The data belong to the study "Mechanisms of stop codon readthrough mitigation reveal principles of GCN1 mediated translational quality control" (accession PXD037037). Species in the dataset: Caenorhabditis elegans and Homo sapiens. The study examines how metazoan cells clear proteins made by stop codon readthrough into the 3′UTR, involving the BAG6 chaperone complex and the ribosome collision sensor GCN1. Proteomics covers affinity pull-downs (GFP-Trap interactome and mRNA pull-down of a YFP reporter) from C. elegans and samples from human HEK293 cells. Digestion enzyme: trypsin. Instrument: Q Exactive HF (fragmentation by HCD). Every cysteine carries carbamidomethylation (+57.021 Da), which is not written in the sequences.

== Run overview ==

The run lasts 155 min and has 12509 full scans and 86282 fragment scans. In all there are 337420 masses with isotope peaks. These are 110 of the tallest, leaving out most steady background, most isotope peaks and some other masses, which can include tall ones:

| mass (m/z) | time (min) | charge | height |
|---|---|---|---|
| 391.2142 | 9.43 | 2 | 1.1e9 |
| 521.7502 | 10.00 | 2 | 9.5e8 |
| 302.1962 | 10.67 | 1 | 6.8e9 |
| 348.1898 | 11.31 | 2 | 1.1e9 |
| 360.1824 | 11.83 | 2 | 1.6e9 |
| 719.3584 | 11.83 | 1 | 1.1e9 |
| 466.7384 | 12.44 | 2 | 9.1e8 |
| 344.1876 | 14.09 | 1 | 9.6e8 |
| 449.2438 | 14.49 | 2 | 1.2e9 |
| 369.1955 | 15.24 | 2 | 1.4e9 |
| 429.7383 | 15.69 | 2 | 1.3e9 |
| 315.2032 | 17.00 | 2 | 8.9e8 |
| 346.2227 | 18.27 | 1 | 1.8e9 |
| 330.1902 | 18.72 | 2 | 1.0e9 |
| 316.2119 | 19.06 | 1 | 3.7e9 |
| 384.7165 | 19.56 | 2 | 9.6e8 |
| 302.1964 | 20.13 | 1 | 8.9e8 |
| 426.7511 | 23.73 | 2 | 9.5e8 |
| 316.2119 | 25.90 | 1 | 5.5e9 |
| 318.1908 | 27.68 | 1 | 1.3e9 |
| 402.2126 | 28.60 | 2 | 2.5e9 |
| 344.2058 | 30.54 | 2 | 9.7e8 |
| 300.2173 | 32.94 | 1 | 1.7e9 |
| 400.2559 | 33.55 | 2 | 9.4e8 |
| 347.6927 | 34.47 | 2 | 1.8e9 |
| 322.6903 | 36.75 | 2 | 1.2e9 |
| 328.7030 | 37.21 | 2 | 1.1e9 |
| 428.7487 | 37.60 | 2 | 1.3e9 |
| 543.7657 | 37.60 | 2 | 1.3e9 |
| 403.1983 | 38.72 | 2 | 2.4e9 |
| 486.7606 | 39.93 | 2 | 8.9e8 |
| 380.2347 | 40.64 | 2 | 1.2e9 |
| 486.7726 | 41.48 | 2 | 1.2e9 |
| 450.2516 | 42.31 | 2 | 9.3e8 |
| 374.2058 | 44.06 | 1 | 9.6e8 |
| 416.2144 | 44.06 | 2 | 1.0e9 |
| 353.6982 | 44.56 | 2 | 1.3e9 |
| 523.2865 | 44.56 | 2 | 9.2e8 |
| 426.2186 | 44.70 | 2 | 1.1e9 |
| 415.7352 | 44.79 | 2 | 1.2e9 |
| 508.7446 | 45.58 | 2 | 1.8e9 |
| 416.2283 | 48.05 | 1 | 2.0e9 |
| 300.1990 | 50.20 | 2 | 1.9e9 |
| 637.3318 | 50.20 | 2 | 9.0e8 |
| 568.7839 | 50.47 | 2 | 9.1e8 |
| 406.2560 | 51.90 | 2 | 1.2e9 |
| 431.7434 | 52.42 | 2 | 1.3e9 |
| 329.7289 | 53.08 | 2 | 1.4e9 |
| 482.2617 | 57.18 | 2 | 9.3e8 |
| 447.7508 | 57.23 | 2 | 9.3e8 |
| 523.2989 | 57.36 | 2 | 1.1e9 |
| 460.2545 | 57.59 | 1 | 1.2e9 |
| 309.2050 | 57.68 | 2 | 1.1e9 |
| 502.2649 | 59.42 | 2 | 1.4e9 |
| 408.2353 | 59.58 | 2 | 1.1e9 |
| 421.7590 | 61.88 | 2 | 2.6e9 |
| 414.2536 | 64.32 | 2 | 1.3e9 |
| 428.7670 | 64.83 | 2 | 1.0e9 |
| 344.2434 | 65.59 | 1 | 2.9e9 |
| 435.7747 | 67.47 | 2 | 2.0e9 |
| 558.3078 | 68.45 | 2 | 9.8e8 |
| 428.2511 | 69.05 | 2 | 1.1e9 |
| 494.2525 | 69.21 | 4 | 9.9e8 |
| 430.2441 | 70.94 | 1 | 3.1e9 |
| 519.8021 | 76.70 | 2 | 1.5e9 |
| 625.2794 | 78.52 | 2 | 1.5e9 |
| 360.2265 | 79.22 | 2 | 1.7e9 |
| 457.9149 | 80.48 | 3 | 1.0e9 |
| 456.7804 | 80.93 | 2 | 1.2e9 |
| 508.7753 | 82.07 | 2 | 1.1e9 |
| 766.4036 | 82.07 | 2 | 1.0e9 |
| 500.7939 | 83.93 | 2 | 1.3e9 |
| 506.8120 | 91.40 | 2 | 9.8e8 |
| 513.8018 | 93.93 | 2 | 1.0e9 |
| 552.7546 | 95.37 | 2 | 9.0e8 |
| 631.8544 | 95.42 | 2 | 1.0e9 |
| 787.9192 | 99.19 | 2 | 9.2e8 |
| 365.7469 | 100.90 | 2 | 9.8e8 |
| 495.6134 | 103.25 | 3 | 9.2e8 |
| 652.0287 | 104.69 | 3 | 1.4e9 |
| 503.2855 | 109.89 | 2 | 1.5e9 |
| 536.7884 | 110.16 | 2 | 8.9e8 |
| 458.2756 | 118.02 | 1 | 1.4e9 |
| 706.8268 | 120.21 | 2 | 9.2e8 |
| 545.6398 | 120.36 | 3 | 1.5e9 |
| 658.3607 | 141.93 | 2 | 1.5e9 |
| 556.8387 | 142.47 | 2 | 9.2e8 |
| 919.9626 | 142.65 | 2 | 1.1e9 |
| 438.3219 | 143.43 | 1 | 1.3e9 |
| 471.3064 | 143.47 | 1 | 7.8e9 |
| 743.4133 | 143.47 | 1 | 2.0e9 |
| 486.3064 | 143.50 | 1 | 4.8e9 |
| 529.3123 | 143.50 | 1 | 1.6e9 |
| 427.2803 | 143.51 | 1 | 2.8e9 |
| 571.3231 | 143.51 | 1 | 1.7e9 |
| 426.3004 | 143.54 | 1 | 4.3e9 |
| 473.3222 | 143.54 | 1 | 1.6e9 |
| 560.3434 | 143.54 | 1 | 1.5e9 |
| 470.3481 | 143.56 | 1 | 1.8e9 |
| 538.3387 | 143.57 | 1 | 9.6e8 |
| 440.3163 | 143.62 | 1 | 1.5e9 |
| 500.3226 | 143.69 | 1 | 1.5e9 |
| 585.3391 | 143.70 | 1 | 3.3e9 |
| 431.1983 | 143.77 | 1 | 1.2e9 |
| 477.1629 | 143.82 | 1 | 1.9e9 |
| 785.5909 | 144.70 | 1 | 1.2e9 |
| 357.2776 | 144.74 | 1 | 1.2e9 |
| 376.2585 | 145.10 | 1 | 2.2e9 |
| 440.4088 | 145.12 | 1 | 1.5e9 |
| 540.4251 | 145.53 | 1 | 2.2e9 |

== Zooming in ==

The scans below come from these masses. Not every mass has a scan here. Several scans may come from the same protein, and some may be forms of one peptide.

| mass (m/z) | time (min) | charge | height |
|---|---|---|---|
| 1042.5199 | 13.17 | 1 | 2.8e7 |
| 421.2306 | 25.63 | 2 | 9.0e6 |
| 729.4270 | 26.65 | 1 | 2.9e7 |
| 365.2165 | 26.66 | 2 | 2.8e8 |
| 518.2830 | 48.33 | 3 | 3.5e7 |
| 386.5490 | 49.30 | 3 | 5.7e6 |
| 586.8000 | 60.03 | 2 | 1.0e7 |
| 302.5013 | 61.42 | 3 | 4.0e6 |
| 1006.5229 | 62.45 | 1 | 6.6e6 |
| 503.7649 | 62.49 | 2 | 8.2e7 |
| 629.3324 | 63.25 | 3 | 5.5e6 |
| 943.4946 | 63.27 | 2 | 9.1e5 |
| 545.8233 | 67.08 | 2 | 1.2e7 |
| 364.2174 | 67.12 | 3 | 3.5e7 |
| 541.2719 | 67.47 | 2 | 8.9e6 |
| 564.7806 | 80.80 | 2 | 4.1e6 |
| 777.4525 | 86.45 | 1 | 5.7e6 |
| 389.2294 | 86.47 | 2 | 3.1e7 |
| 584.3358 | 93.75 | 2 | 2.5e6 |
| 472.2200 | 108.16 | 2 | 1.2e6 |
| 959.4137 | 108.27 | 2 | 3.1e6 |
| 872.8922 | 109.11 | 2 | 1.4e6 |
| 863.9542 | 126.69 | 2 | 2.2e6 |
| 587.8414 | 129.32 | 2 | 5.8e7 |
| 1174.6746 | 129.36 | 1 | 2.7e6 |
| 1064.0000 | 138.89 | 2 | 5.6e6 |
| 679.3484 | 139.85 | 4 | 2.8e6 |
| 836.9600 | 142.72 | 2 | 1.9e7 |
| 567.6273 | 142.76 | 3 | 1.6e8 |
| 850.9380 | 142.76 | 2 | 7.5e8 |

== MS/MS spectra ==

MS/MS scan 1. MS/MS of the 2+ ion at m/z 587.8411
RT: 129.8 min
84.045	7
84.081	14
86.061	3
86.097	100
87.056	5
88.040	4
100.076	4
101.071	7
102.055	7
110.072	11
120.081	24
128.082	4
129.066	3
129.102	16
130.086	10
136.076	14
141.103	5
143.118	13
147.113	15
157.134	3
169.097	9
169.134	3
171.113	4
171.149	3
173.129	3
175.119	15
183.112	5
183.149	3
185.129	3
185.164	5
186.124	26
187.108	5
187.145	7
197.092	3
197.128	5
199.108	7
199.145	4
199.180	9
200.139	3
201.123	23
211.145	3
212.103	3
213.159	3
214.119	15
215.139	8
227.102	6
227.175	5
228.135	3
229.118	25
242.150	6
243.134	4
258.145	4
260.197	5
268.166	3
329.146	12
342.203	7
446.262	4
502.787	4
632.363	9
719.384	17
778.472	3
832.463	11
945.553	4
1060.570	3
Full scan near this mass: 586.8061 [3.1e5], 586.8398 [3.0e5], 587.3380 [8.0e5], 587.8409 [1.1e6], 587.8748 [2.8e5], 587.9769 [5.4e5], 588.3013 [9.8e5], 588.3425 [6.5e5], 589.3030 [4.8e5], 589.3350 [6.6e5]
Top candidate: IDILSPNFVR as its M+1 isotope 90%
Ions assigned: 175.119 y1; 719.384 y6; 832.463 y7; 945.553 y8; 1060.570 y9; 229.118 b2; 342.203 b3; 201.123 a2; 199.180 int(IL-CO); 212.103 int(PN); 227.175 int(IL); 86.097 immonium L/I; 87.056 immonium N; 88.040 immonium D; 120.081 immonium F

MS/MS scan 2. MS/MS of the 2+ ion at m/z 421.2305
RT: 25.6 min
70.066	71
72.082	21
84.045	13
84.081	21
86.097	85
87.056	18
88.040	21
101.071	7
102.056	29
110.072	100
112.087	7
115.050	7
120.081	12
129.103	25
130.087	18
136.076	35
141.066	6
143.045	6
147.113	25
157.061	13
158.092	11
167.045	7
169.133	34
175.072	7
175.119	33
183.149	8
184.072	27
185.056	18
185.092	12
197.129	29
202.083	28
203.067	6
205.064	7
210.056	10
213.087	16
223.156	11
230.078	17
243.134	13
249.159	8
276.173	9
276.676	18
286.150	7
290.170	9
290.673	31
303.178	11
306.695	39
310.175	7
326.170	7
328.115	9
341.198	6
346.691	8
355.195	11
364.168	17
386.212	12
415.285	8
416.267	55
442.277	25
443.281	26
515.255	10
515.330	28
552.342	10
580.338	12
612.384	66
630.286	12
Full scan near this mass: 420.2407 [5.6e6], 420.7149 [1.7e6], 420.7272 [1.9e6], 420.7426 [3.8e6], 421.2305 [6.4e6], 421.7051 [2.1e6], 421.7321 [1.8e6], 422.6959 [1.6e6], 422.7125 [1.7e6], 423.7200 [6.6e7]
Top candidate: NDPVIQR 98%
Ions assigned: 175.119 y1; 303.178 y2; 416.267 y3; 515.330 y4; 612.384 y5; 306.695 y5++; 230.078 b2; 158.092 y1-NH3; 286.150 y2-NH3; 87.056 a1; 202.083 a2; 70.066 immonium P; 72.082 immonium V; 84.045 immonium Q-NH3; 86.097 immonium L/I; 88.040 immonium D; 101.071 immonium Q; 112.087 immonium R-NH3

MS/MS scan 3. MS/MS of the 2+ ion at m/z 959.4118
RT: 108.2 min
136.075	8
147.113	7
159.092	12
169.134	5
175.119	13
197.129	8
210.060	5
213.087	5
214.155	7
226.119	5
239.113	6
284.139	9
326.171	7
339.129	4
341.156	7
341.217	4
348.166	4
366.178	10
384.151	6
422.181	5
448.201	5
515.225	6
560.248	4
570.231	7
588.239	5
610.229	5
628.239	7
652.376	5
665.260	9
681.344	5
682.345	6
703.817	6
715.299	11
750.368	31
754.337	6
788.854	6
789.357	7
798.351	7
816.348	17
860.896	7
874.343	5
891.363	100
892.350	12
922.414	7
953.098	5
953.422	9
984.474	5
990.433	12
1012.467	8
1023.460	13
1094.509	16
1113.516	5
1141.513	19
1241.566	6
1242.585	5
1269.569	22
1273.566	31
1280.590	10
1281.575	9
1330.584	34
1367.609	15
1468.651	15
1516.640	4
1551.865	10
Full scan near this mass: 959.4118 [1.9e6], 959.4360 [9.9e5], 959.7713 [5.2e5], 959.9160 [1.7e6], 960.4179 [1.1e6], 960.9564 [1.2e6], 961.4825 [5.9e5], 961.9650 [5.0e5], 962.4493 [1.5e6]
Top candidate: ETGNWGPWVPENECSR 99%
Ions assigned: 175.119 y1; 422.181 y3; 665.260 y5; 891.363 y7; 990.433 y8; 1273.566 y10; 1330.584 y11; 588.239 b5; 1367.609 b12; 874.343 y7-NH3; 213.087 b2-H2O; 384.151 b4-H2O; 570.231 b5-H2O; 628.239 b6-NH3; 560.248 a5; 326.171 int(VPE); 159.092 immonium W

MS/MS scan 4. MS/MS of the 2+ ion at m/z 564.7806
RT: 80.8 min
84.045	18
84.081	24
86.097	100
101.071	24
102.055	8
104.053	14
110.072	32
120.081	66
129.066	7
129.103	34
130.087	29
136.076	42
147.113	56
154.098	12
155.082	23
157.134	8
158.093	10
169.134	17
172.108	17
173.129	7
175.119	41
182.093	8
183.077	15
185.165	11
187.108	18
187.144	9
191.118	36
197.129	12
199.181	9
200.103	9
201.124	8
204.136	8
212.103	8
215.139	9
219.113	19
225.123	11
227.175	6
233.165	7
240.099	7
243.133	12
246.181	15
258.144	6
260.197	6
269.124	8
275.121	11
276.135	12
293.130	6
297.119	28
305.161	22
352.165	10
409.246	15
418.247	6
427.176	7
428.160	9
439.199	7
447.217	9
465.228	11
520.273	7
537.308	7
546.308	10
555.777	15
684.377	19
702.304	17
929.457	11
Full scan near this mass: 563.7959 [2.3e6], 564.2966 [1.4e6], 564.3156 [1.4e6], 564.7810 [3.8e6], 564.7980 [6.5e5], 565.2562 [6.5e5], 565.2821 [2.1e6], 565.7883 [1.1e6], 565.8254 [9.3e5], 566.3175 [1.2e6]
Top candidate: QAGGMFQYVK 99%
Ions assigned: 147.113 y1; 246.181 y2; 409.246 y3; 537.308 y4; 684.377 y5; 929.457 y8; 465.228 y8++; 200.103 b2; 129.103 y1-H2O; 130.087 y1-NH3; 520.273 y4-NH3; 182.093 b2-H2O; 183.077 b2-NH3; 240.099 b3-NH3; 297.119 b4-NH3; 427.176 b5-H2O; 428.160 b5-NH3; 702.304 b7-H2O; 101.071 a1; 172.108 a2; 555.777 p-H2O++; 129.066 int(AG); 276.135 int(FQ); 439.199 int(FQY); 84.045 immonium Q-NH3; 84.081 immonium K-NH3; 104.053 immonium M; 120.081 immonium F; 136.076 immonium Y

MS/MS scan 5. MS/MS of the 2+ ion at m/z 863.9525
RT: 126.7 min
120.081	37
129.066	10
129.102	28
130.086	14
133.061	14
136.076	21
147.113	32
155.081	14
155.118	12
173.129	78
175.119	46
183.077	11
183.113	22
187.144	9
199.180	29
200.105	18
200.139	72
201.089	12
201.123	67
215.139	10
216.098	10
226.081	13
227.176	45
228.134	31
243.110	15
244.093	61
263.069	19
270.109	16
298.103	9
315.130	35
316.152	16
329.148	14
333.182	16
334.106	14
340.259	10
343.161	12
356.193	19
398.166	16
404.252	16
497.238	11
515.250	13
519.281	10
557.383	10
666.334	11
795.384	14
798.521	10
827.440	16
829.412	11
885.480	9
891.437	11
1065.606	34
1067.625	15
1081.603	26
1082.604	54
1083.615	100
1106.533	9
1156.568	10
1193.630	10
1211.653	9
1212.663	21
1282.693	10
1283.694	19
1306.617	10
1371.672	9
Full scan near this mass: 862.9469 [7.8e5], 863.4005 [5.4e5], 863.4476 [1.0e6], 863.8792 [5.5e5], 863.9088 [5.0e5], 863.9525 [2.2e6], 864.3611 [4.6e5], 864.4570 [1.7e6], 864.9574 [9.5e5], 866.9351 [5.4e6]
Top candidate: TVDQAEP[+15.9949]GDQLGVLLR 70%; else anything else 30%
Ions assigned: 175.119 y1; 557.383 y5; 798.521 y7; 1083.615 y10; 1212.663 y11; 1283.694 y12; 201.123 b2; 316.152 b3; 515.250 b5; 1065.606 y10-H2O; 183.113 b2-H2O; 497.238 b5-H2O; 173.129 a2; 315.130 int(DQA); 329.148 int(QAE); 343.161 int(VDQ)

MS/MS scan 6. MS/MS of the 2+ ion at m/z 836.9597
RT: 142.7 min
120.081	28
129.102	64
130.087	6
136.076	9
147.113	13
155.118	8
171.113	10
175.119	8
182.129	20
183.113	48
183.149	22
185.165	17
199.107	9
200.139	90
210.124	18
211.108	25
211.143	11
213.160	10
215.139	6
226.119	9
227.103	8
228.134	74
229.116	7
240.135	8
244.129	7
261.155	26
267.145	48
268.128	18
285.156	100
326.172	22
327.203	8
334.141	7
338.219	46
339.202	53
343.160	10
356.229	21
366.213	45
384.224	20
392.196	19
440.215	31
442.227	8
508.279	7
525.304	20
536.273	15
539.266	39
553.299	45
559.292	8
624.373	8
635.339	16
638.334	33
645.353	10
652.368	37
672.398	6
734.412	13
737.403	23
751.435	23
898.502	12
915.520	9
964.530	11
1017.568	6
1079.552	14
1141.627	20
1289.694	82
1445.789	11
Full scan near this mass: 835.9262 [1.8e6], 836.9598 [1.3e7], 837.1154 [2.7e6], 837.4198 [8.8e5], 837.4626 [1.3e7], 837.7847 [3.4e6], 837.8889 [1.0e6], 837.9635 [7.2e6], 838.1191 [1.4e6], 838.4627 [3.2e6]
Top candidate: QVGVPLDNIVVFMNK 99%
Ions assigned: 147.113 y1; 261.155 y2; 392.196 y3; 539.266 y4; 638.334 y5; 737.403 y6; 964.530 y8; 1079.552 y9; 1289.694 y11; 645.353 y11++; 1445.789 y13; 228.134 b2; 285.156 b3; 384.224 b4; 129.102 y1-H2O; 130.087 y1-NH3; 244.129 y2-NH3; 210.124 b2-H2O; 211.108 b2-NH3; 267.145 b3-H2O; 268.128 b3-NH3; 366.213 b4-H2O; 1017.568 b10-H2O; 200.139 a2; 356.229 a4; 183.149 int(PL-CO); 185.165 int(IV-CO); 211.143 int(PL); 213.160 int(IV); 326.172 int(PLD); 327.203 int(NIV); 343.160 int(LDN); 440.215 int(PLDN); 442.227 int(DNIV); 553.299 int(PLDNI); 652.368 int(PLDNIV); 120.081 immonium F

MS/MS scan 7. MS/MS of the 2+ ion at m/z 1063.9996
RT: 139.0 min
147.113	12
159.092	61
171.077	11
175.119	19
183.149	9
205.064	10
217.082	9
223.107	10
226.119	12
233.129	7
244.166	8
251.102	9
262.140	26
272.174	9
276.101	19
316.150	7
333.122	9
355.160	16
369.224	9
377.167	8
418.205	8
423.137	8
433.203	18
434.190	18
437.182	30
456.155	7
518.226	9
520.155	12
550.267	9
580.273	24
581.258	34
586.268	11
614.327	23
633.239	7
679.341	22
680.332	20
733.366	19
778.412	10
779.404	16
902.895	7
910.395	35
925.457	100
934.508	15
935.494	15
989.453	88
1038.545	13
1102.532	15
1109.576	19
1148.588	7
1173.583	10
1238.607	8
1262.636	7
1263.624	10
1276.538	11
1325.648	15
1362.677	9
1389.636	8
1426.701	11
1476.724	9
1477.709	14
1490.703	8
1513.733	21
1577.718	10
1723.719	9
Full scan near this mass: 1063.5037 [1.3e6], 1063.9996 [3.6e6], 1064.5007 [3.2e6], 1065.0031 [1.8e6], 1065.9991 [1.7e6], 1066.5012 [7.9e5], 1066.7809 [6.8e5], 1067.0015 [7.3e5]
Top candidate: SYWLSTSEAIPMM[+15.9949]PVNER 55%; else SYWLSTSEAIPM[+15.9949]MPVNER 40%
Too few site-determining ions to place the modification firmly.
Ions assigned (top candidate): 175.119 y1; 418.205 y3; 614.327 y5; 989.453 y8; 1102.532 y9; 1173.583 y10; 1389.636 y12; 1490.703 y13; 1577.718 y14; 251.102 b2; 437.182 b3; 550.267 b4; 925.457 y8-CH4SO; 1038.545 y9-CH4SO; 1109.576 y10-CH4SO; 1325.648 y12-CH4SO; 1426.701 y13-CH4SO; 1513.733 y14-CH4SO; 223.107 a2; 159.092 immonium W

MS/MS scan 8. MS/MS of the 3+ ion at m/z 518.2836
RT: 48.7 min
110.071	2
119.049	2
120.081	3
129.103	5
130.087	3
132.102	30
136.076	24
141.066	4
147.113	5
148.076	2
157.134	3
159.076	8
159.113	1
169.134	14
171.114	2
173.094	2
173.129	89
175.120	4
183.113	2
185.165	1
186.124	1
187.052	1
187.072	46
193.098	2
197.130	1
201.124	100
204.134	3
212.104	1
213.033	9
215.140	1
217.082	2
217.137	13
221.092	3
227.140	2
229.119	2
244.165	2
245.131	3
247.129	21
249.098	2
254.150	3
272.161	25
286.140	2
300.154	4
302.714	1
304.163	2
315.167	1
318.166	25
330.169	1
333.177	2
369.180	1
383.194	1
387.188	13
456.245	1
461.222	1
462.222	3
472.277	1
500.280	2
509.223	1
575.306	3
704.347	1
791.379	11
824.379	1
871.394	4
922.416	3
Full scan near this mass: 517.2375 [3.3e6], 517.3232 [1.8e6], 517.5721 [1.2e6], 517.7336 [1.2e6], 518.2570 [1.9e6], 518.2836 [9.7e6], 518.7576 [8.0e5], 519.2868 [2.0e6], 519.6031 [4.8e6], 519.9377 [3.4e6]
Top candidate: no confident match

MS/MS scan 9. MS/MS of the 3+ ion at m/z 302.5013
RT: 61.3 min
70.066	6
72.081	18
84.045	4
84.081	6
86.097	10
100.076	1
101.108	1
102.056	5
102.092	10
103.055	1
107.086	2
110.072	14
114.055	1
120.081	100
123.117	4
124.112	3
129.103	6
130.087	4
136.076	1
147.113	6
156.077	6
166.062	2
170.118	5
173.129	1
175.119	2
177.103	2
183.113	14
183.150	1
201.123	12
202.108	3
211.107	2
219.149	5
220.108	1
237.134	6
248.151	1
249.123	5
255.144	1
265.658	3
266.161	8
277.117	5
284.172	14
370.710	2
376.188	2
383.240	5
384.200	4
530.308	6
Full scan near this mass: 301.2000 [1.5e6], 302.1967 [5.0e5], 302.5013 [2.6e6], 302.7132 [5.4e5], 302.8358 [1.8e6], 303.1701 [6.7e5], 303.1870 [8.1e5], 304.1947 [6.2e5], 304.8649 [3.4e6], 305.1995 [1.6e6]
Top candidate: FEVFVHK 99%
Ions assigned: 147.113 y1; 284.172 y2; 383.240 y3; 530.308 y4; 265.658 y4++; 277.117 b2; 376.188 b3; 129.103 y1-H2O; 130.087 y1-NH3; 266.161 y2-H2O; 370.710 y6-H2O++; 249.123 a2; 237.134 int(VH); 384.200 int(FVH); 72.081 immonium V; 84.045 immonium E-H2O; 84.081 immonium K-NH3; 101.108 immonium K; 102.056 immonium E; 110.072 immonium H; 120.081 immonium F

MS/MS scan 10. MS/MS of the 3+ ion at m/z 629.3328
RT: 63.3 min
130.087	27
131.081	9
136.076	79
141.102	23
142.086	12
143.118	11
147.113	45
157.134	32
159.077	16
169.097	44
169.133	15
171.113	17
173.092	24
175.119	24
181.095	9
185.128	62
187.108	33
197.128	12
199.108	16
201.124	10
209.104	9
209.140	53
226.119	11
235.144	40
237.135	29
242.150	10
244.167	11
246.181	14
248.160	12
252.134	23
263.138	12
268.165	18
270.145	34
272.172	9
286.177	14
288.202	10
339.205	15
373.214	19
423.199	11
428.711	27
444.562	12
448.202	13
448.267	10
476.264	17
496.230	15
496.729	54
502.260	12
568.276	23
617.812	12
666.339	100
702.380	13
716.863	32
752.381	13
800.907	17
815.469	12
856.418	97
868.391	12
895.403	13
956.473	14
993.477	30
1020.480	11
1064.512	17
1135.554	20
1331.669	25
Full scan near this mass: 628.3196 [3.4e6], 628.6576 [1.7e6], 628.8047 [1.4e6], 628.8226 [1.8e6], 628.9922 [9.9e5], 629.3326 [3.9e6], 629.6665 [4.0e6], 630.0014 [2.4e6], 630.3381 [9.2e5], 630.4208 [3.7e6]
Top candidate: IATPATPVAAHPQEETPR 99%
Ions assigned: 175.119 y1; 272.172 y2; 502.260 y4; 856.418 y7; 428.711 y7++; 993.477 y8; 1064.512 y9; 1135.554 y10; 568.276 y10++; 617.812 y11++; 1331.669 y12; 666.339 y12++; 716.863 y13++; 752.381 y14++; 800.907 y15++; 185.128 b2; 286.177 b3; 268.165 b3-H2O; 157.134 a2; 141.102 int(PA-CO); 143.118 int(VA-CO); 169.097 int(PA); 169.133 int(PV-CO); 171.113 int(VA); 173.092 int(AT); 197.128 int(PV); 199.108 int(TP); 209.104 int(AH); 226.119 int(PQ); 242.150 int(VAA); 252.134 int(ATP-H2O); 270.145 int(ATP); 339.205 int(PVAA); 476.264 int(PVAAH)

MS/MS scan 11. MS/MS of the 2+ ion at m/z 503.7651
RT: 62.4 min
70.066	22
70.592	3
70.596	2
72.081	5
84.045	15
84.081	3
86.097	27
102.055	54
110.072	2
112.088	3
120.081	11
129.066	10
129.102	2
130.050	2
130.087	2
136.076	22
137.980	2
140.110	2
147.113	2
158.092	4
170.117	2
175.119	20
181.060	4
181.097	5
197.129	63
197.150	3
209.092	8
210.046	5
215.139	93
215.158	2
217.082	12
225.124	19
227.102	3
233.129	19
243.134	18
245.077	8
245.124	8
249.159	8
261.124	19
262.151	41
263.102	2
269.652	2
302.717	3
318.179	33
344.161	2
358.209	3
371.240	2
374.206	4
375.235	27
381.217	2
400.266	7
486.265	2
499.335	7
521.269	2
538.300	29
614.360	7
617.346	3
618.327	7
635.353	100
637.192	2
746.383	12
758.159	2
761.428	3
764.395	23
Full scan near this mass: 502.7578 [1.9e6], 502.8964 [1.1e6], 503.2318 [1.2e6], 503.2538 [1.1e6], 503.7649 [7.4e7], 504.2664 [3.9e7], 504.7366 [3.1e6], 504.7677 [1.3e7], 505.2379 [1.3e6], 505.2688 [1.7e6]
Top candidate: EIEPYISR 99%
Ions assigned: 175.119 y1; 262.151 y2; 375.235 y3; 538.300 y4; 269.652 y4++; 635.353 y5; 318.179 y5++; 764.395 y6; 243.134 b2; 158.092 y1-NH3; 245.124 y2-NH3; 358.209 y3-NH3; 521.269 y4-NH3; 617.346 y5-H2O; 618.327 y5-NH3; 746.383 y6-H2O; 225.124 b2-H2O; 102.055 a1; 215.139 a2; 209.092 int(EP-H2O); 227.102 int(EP); 233.129 int(PY-CO); 261.124 int(PY); 374.206 int(PYI); 70.066 immonium P; 84.045 immonium E-H2O; 86.097 immonium L/I; 112.088 immonium R-NH3; 136.076 immonium Y

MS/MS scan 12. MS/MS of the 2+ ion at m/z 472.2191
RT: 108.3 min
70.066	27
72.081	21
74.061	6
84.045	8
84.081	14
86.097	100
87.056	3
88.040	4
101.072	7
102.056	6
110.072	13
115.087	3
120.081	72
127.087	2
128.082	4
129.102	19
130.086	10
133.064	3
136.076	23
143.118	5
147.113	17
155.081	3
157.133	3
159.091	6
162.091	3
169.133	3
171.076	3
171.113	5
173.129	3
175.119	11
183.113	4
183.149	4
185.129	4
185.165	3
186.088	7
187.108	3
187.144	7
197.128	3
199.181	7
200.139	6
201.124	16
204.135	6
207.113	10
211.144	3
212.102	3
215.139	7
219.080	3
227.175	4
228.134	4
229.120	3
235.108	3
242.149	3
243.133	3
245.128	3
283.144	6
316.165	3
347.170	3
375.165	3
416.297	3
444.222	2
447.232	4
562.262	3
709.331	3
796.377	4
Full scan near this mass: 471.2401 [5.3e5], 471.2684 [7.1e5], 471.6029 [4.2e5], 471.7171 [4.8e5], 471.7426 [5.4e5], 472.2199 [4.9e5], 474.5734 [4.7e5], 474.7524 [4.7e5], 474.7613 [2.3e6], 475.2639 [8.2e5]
Top candidate: FSFDGWGK 99%
Ions assigned: 147.113 y1; 204.135 y2; 447.232 y4; 562.262 y5; 709.331 y6; 235.108 b2; 129.102 y1-H2O; 130.086 y1-NH3; 187.108 y2-NH3; 207.113 a2; 84.081 immonium K-NH3; 88.040 immonium D; 120.081 immonium F; 159.091 immonium W

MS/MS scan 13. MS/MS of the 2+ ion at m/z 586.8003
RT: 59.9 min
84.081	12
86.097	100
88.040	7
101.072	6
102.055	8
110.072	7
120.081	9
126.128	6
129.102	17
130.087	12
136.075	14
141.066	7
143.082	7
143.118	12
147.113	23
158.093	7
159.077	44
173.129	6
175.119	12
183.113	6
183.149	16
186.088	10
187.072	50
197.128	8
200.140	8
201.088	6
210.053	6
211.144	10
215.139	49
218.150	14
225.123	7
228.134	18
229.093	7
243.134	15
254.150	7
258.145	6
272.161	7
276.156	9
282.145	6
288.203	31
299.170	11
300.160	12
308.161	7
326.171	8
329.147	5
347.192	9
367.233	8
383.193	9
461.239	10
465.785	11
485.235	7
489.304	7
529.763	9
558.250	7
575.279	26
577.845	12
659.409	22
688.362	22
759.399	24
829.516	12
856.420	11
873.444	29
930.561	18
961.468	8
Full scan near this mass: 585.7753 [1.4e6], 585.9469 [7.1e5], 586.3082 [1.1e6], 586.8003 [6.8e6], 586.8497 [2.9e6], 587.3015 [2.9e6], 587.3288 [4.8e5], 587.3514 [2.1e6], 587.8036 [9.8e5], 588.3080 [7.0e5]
Top candidate: DALNAINNAEK 99%
Ions assigned: 147.113 y1; 276.156 y2; 347.192 y3; 461.239 y4; 575.279 y5; 688.362 y6; 759.399 y7; 873.444 y8; 187.072 b2; 485.235 b5; 129.102 y1-H2O; 130.087 y1-NH3; 258.145 y2-H2O; 558.250 y5-NH3; 856.420 y8-NH3; 282.145 b3-H2O; 88.040 a1; 159.077 a2; 272.161 a3; 158.093 int(NA-CO); 186.088 int(NA); 200.140 int(LN-CO); 201.088 int(AE); 228.134 int(LN); 229.093 int(NN); 299.170 int(ALN); 84.081 immonium K-NH3; 86.097 immonium L/I; 102.055 immonium E

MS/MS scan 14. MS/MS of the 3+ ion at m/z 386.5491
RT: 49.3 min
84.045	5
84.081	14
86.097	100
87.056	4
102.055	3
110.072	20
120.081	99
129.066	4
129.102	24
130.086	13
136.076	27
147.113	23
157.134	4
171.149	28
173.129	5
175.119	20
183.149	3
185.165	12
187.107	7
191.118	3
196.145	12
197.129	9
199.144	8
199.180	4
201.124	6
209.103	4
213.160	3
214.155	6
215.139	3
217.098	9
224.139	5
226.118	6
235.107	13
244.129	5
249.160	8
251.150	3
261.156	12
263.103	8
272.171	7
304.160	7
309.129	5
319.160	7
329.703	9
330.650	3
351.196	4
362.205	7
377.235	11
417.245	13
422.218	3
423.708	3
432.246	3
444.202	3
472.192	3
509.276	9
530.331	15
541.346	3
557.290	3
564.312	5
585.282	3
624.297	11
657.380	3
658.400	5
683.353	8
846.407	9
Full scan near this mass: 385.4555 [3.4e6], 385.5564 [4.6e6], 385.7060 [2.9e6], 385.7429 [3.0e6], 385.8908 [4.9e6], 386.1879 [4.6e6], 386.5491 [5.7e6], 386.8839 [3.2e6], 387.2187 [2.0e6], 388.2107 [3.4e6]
Top candidate: VVIYGNHLDK 90%
Ions assigned: 147.113 y1; 683.353 y6; 846.407 y7; 423.708 y7++; 199.144 b2; 129.102 y1-H2O; 130.086 y1-NH3; 244.129 y2-H2O; 171.149 a2; 309.129 int(GNH); 422.218 int(GNHL); 472.192 int(YGNH); 84.081 immonium K-NH3; 86.097 immonium L/I; 87.056 immonium N; 110.072 immonium H; 136.076 immonium Y

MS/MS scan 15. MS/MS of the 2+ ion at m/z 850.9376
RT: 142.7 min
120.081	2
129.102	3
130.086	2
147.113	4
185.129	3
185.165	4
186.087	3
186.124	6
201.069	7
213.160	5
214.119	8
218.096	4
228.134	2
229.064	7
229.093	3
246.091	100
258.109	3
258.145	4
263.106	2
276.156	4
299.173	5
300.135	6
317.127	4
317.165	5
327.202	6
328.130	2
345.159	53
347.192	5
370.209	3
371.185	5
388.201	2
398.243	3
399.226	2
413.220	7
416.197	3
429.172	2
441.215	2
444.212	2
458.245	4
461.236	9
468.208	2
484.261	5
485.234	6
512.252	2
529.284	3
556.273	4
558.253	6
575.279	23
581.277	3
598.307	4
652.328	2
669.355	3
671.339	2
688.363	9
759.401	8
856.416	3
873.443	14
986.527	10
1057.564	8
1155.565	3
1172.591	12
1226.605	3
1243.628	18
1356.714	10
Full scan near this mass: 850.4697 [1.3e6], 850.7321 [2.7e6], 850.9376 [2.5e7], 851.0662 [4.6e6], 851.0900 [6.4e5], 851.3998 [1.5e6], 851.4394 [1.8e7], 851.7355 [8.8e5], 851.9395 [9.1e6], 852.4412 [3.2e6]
Against scan 13, the neutral mass is about 528.27 Da heavier. The peaks in common include that scan's y1, y2, y3, y4, y5, y6, y7 and y8.
Top candidate: MNVLADALNAINNAEK 99%
Ions assigned: 147.113 y1; 276.156 y2; 347.192 y3; 461.236 y4; 575.279 y5; 688.363 y6; 759.401 y7; 873.443 y8; 986.527 y9; 1057.564 y10; 1172.591 y11; 1243.628 y12; 1356.714 y13; 246.091 b2; 345.159 b3; 458.245 b4; 529.284 b5; 129.102 y1-H2O; 130.086 y1-NH3; 258.145 y2-H2O; 444.212 y4-NH3; 558.253 y5-NH3; 671.339 y6-NH3; 856.416 y8-NH3; 1155.565 y11-NH3; 1226.605 y12-NH3; 229.064 b2-NH3; 328.130 b3-NH3; 441.215 b4-NH3; 512.252 b5-NH3; 218.096 a2; 317.165 a3; 185.129 int(LA); 185.165 int(VL-CO); 186.087 int(NA); 186.124 int(NV-CO); 213.160 int(VL); 214.119 int(NV); 228.134 int(LN); 229.093 int(NN); 258.109 int(ADA); 299.173 int(ALN); 327.202 int(NVL); 370.209 int(ALNA); 398.243 int(NVLA); 399.226 int(VLAD); 429.172 int(NNAE)

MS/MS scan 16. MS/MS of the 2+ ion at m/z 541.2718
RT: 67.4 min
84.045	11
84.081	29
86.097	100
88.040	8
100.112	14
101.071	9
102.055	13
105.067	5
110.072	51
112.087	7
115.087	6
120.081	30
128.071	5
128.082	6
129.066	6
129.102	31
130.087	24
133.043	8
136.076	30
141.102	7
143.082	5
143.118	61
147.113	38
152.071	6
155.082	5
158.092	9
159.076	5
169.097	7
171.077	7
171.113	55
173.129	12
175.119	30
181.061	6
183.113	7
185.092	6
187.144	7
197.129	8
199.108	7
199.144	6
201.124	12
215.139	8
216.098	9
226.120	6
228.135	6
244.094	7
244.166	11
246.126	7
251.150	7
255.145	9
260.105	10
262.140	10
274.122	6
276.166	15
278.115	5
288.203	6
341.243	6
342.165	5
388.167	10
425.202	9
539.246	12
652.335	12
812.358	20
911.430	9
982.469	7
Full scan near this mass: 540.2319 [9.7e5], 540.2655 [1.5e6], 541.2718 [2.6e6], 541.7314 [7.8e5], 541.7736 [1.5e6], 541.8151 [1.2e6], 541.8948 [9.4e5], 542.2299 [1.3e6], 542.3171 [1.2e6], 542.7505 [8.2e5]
Top candidate: VAVCLNYDK 99%
Ions assigned: 147.113 y1; 262.140 y2; 425.202 y3; 539.246 y4; 652.335 y5; 812.358 y6; 911.430 y7; 982.469 y8; 171.113 b2; 129.102 y1-H2O; 130.087 y1-NH3; 143.118 a2; 228.135 int(LN); 246.126 int(CL-CO); 260.105 int(VC); 274.122 int(CL); 278.115 int(NY); 388.167 int(CLN); 84.081 immonium K-NH3; 86.097 immonium L/I; 88.040 immonium D; 133.043 immonium C(cam); 136.076 immonium Y

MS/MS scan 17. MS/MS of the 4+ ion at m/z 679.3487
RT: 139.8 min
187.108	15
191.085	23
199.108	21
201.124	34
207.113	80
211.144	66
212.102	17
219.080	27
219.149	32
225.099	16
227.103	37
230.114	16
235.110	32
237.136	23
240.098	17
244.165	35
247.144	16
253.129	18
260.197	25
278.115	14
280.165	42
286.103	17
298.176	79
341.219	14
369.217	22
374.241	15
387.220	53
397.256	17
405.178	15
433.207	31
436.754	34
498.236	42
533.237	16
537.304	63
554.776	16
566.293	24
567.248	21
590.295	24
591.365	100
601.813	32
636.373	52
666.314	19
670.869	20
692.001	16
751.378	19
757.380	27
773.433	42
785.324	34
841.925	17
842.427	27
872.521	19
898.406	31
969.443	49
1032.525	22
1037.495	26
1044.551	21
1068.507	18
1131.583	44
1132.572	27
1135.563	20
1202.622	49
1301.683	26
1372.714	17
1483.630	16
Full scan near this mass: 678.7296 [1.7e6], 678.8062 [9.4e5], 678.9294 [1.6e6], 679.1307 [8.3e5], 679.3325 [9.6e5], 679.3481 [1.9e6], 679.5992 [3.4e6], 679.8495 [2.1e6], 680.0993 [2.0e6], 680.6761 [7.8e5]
Top candidate: FSPISMVDSHQLAVASGDVHVYNIK 99%
Ions assigned: 260.197 y2; 374.241 y3; 537.304 y4; 636.373 y5; 773.433 y6; 387.220 y6++; 436.754 y7++; 1044.551 y9; 1131.583 y10; 566.293 y10++; 1202.622 y11; 601.813 y11++; 1301.683 y12; 1372.714 y13; 1135.563 y21++; 757.380 y21+++; 235.110 b2; 207.113 a2; 280.165 int(SPI-H2O); 298.176 int(SPI)

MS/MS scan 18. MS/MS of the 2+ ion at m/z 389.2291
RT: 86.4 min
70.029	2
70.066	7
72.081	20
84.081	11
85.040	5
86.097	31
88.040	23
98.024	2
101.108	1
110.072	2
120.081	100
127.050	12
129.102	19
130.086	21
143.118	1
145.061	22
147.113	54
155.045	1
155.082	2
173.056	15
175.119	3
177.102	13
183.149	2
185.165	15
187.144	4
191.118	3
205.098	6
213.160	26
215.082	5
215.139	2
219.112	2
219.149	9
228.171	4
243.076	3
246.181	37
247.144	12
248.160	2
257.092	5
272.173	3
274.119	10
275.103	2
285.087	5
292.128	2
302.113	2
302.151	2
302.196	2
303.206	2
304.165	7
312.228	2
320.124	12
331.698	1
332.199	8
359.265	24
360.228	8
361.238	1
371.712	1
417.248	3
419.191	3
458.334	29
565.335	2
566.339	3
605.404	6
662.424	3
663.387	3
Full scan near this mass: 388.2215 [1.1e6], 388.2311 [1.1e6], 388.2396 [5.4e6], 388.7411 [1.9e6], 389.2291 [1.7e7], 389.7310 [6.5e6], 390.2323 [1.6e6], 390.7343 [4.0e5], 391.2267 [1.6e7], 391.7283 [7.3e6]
Top candidate: DGFVLVK 99%
Ions assigned: 147.113 y1; 246.181 y2; 359.265 y3; 458.334 y4; 605.404 y5; 303.206 y5++; 662.424 y6; 173.056 b2; 320.124 b3; 419.191 b4; 129.102 y1-H2O; 130.086 y1-NH3; 228.171 y2-H2O; 155.045 b2-H2O; 302.113 b3-H2O; 88.040 a1; 145.061 a2; 292.128 a3; 177.102 int(GF-CO); 185.165 int(VL-CO); 205.098 int(GF); 213.160 int(VL); 219.149 int(FV-CO); 247.144 int(FV); 304.165 int(GFV); 312.228 int(VLV); 360.228 int(FVL); 417.248 int(GFVL); 72.081 immonium V; 84.081 immonium K-NH3; 86.097 immonium L/I; 101.108 immonium K; 120.081 immonium F

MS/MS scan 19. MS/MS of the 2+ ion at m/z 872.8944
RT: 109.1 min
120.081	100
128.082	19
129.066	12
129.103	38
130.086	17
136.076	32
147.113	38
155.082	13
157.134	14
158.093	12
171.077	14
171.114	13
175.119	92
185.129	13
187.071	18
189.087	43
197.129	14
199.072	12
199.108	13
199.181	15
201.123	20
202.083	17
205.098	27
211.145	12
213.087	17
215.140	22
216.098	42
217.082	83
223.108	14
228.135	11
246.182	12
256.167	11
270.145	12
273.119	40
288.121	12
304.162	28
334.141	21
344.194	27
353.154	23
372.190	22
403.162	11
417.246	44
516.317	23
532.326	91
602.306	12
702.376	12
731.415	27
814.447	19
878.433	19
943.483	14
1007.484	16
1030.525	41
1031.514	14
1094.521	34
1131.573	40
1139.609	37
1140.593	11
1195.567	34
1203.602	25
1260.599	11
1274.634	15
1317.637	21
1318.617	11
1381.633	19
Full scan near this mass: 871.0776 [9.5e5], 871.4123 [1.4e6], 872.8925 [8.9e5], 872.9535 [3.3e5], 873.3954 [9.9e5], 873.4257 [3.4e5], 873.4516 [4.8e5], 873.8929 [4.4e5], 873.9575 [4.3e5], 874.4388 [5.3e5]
Top candidate: SEFGETSEM[+15.9949]SQVLER 99%
Ions assigned: 175.119 y1; 304.162 y2; 417.246 y3; 516.317 y4; 731.415 y6; 878.433 y7; 1007.484 y8; 1094.521 y9; 1195.567 y10; 1381.633 y12; 217.082 b2; 158.093 y1-NH3; 814.447 y7-CH4SO; 943.483 y8-CH4SO; 1030.525 y9-CH4SO; 1131.573 y10-CH4SO; 1317.637 y12-CH4SO; 199.072 b2-H2O; 403.162 b4-H2O; 189.087 a2; 288.121 int(GET); 334.141 int(EFG); 120.081 immonium F

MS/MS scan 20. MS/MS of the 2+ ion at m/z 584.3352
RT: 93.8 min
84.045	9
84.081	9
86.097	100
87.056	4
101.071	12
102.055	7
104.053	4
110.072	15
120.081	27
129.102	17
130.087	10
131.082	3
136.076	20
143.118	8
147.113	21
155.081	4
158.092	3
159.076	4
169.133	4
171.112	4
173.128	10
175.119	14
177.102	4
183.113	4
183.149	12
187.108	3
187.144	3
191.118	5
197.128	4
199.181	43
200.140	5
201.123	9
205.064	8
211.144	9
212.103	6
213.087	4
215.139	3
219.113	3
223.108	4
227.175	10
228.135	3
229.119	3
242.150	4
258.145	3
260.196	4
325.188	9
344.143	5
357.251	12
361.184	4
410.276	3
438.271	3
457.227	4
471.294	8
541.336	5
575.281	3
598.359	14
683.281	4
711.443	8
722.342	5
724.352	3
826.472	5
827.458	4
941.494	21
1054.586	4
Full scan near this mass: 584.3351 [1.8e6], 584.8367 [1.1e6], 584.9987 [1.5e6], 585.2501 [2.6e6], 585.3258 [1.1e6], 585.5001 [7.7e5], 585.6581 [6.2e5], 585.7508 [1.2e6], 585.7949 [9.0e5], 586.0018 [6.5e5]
Top candidate: IIDDIGPSPIK 99%
Ions assigned: 147.113 y1; 260.196 y2; 357.251 y3; 541.336 y5; 598.359 y6; 711.443 y7; 826.472 y8; 941.494 y9; 1054.586 y10; 227.175 b2; 457.227 b4; 129.102 y1-H2O; 130.087 y1-NH3; 199.181 a2; 143.118 int(IG-CO); 155.081 int(GP); 171.112 int(IG); 183.149 int(PI-CO); 201.123 int(ID-CO); 211.144 int(PI); 229.119 int(ID); 344.143 int(IDD); 84.081 immonium K-NH3; 86.097 immonium L/I

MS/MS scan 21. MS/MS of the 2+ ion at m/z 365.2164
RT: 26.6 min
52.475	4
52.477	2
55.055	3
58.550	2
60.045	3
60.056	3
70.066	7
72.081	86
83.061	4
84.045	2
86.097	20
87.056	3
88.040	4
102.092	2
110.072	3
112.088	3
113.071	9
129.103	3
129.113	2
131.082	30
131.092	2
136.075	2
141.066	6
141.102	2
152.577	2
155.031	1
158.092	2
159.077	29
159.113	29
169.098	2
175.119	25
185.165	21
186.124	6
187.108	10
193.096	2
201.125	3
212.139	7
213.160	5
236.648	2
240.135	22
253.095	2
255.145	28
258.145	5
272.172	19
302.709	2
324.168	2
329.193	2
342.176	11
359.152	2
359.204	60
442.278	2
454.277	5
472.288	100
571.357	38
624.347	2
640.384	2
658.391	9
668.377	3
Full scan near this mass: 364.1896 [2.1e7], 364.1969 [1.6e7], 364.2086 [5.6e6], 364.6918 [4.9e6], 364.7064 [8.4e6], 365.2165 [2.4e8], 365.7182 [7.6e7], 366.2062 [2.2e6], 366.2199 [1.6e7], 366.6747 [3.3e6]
Top candidate: ASVISPR 99%
Ions assigned: 175.119 y1; 272.172 y2; 359.204 y3; 472.288 y4; 236.648 y4++; 571.357 y5; 658.391 y6; 159.077 b2; 258.145 b3; 158.092 y1-NH3; 255.145 y2-NH3; 342.176 y3-NH3; 454.277 y4-H2O; 640.384 y6-H2O; 141.066 b2-H2O; 240.135 b3-H2O; 131.082 a2; 159.113 int(SV-CO); 169.098 int(SV-H2O); 185.165 int(VI-CO); 187.108 int(SV); 201.125 int(IS); 213.160 int(VI); 60.045 immonium S; 70.066 immonium P; 72.081 immonium V; 86.097 immonium L/I; 112.088 immonium R-NH3; 129.113 immonium R

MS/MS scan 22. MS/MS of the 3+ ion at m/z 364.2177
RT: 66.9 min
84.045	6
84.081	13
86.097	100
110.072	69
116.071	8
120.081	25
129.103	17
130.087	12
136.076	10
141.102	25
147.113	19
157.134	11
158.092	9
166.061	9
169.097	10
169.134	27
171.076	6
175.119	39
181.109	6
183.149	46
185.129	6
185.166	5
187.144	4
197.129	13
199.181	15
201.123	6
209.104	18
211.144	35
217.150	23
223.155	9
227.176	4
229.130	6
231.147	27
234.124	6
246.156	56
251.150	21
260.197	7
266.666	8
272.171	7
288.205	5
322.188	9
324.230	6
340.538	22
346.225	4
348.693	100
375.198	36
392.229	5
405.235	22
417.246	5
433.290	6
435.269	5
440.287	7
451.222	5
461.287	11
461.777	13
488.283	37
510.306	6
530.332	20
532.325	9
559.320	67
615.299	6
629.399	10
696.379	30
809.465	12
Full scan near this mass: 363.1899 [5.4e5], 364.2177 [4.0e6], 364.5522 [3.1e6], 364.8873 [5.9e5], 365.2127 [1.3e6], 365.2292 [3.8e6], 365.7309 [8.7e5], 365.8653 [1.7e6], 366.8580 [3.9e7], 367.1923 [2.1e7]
Top candidate: APLLHAIEAR 99%
Ions assigned: 175.119 y1; 246.156 y2; 375.198 y3; 488.283 y4; 559.320 y5; 696.379 y6; 348.693 y6++; 809.465 y7; 405.235 y7++; 461.777 y8++; 510.306 y9++; 340.538 y9+++; 169.097 b2; 532.325 b5; 266.666 b5++; 158.092 y1-NH3; 229.130 y2-NH3; 141.102 a2; 157.134 int(AI-CO); 181.109 int(HA-CO); 183.149 int(PL-CO); 185.129 int(AI); 199.181 int(LL-CO); 209.104 int(HA); 211.144 int(PL); 223.155 int(LH-CO); 227.176 int(LL); 251.150 int(LH); 322.188 int(LHA); 324.230 int(PLL); 435.269 int(LLHA); 461.287 int(PLLH); 84.045 immonium E-H2O; 86.097 immonium L/I; 110.072 immonium H

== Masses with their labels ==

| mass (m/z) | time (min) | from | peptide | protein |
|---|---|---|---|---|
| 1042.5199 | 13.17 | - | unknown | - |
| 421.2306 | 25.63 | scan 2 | NDPVIQR | trip-4 |
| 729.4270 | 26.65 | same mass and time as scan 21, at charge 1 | ASVISPR | rps-15a |
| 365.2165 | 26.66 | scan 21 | ASVISPR | rps-15a |
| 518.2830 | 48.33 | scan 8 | unknown | - |
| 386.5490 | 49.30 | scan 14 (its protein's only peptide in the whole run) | VVIYGNHLDK | cnnm-1 (rests on one peptide) |
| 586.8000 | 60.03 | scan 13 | DALNAINNAEK | rps-15a |
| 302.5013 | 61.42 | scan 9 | FEVFVHK | ragc-1 |
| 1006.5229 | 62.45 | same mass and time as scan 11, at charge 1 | EIEPYISR | let-2 |
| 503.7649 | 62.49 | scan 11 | EIEPYISR | let-2 |
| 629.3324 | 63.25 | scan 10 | IATPATPVAAHPQEETPR | bet-2 |
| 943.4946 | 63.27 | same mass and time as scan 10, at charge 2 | IATPATPVAAHPQEETPR | bet-2 |
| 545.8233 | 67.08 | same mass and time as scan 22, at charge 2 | APLLHAIEAR | nlp-40 |
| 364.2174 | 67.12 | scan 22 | APLLHAIEAR | nlp-40 |
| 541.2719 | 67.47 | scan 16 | VAVCLNYDK | mig-6 |
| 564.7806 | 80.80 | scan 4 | QAGGMFQYVK | B0507.2 |
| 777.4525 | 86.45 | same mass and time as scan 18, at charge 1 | DGFVLVK | let-2 |
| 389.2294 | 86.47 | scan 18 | DGFVLVK | let-2 |
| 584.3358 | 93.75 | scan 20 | IIDDIGPSPIK | bet-2 |
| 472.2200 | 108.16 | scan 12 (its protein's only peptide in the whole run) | FSFDGWGK | Ubiquitin carboxyl-terminal hydrolase 36 (H2L010) (rests on one peptide) |
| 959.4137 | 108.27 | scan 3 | ETGNWGPWVPENECSR | mig-6 |
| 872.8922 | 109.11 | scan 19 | SEFGETSEM[+15.9949]SQVLER | mmcm-1 |
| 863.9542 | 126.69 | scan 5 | TVDQAEP[+15.9949]GDQLGVLLR (uncertain) | tufm-1, if the peptide is right |
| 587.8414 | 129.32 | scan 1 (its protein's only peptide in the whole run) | IDILSPNFVR as its M+1 isotope | ppfr-1 (rests on one peptide) |
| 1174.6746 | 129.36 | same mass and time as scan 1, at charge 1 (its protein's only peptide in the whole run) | IDILSPNFVR as its M+1 isotope | ppfr-1 (rests on one peptide) |
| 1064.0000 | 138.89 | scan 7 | SYWLSTSEAIPMM[+15.9949]PVNER (site uncertain) | let-2 |
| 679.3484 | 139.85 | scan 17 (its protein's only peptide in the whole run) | FSPISMVDSHQLAVASGDVHVYNIK | npp-18 (rests on one peptide) |
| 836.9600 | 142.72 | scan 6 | QVGVPLDNIVVFMNK | tufm-1 |
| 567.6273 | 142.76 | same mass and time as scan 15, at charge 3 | MNVLADALNAINNAEK | rps-15a |
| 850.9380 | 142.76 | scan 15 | MNVLADALNAINNAEK | rps-15a |

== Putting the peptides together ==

- Scans 3 and 16: 2 peptides of Papilin (mig-6, O76840). These scans cover residues 75-90 and 669-677 of its 2167 residues.
- Scans 7, 11 and 18: 3 peptides of Collagen alpha-2(IV) chain (let-2, P17140). These scans cover residues 1530-1536 and 1606-1631 of its 1758 residues.
- Scans 10 and 20: 2 peptides of Bromo domain-containing protein (bet-2, Q20947). These scans cover residues 515-532 and 781-791 of its 1209 residues.
- Scans 13, 15 and 21: 3 peptides of Ribosomal Protein, Small subunit (rps-15a, O17218). These scans cover residues 4-19 and 72-78 of its 130 residues.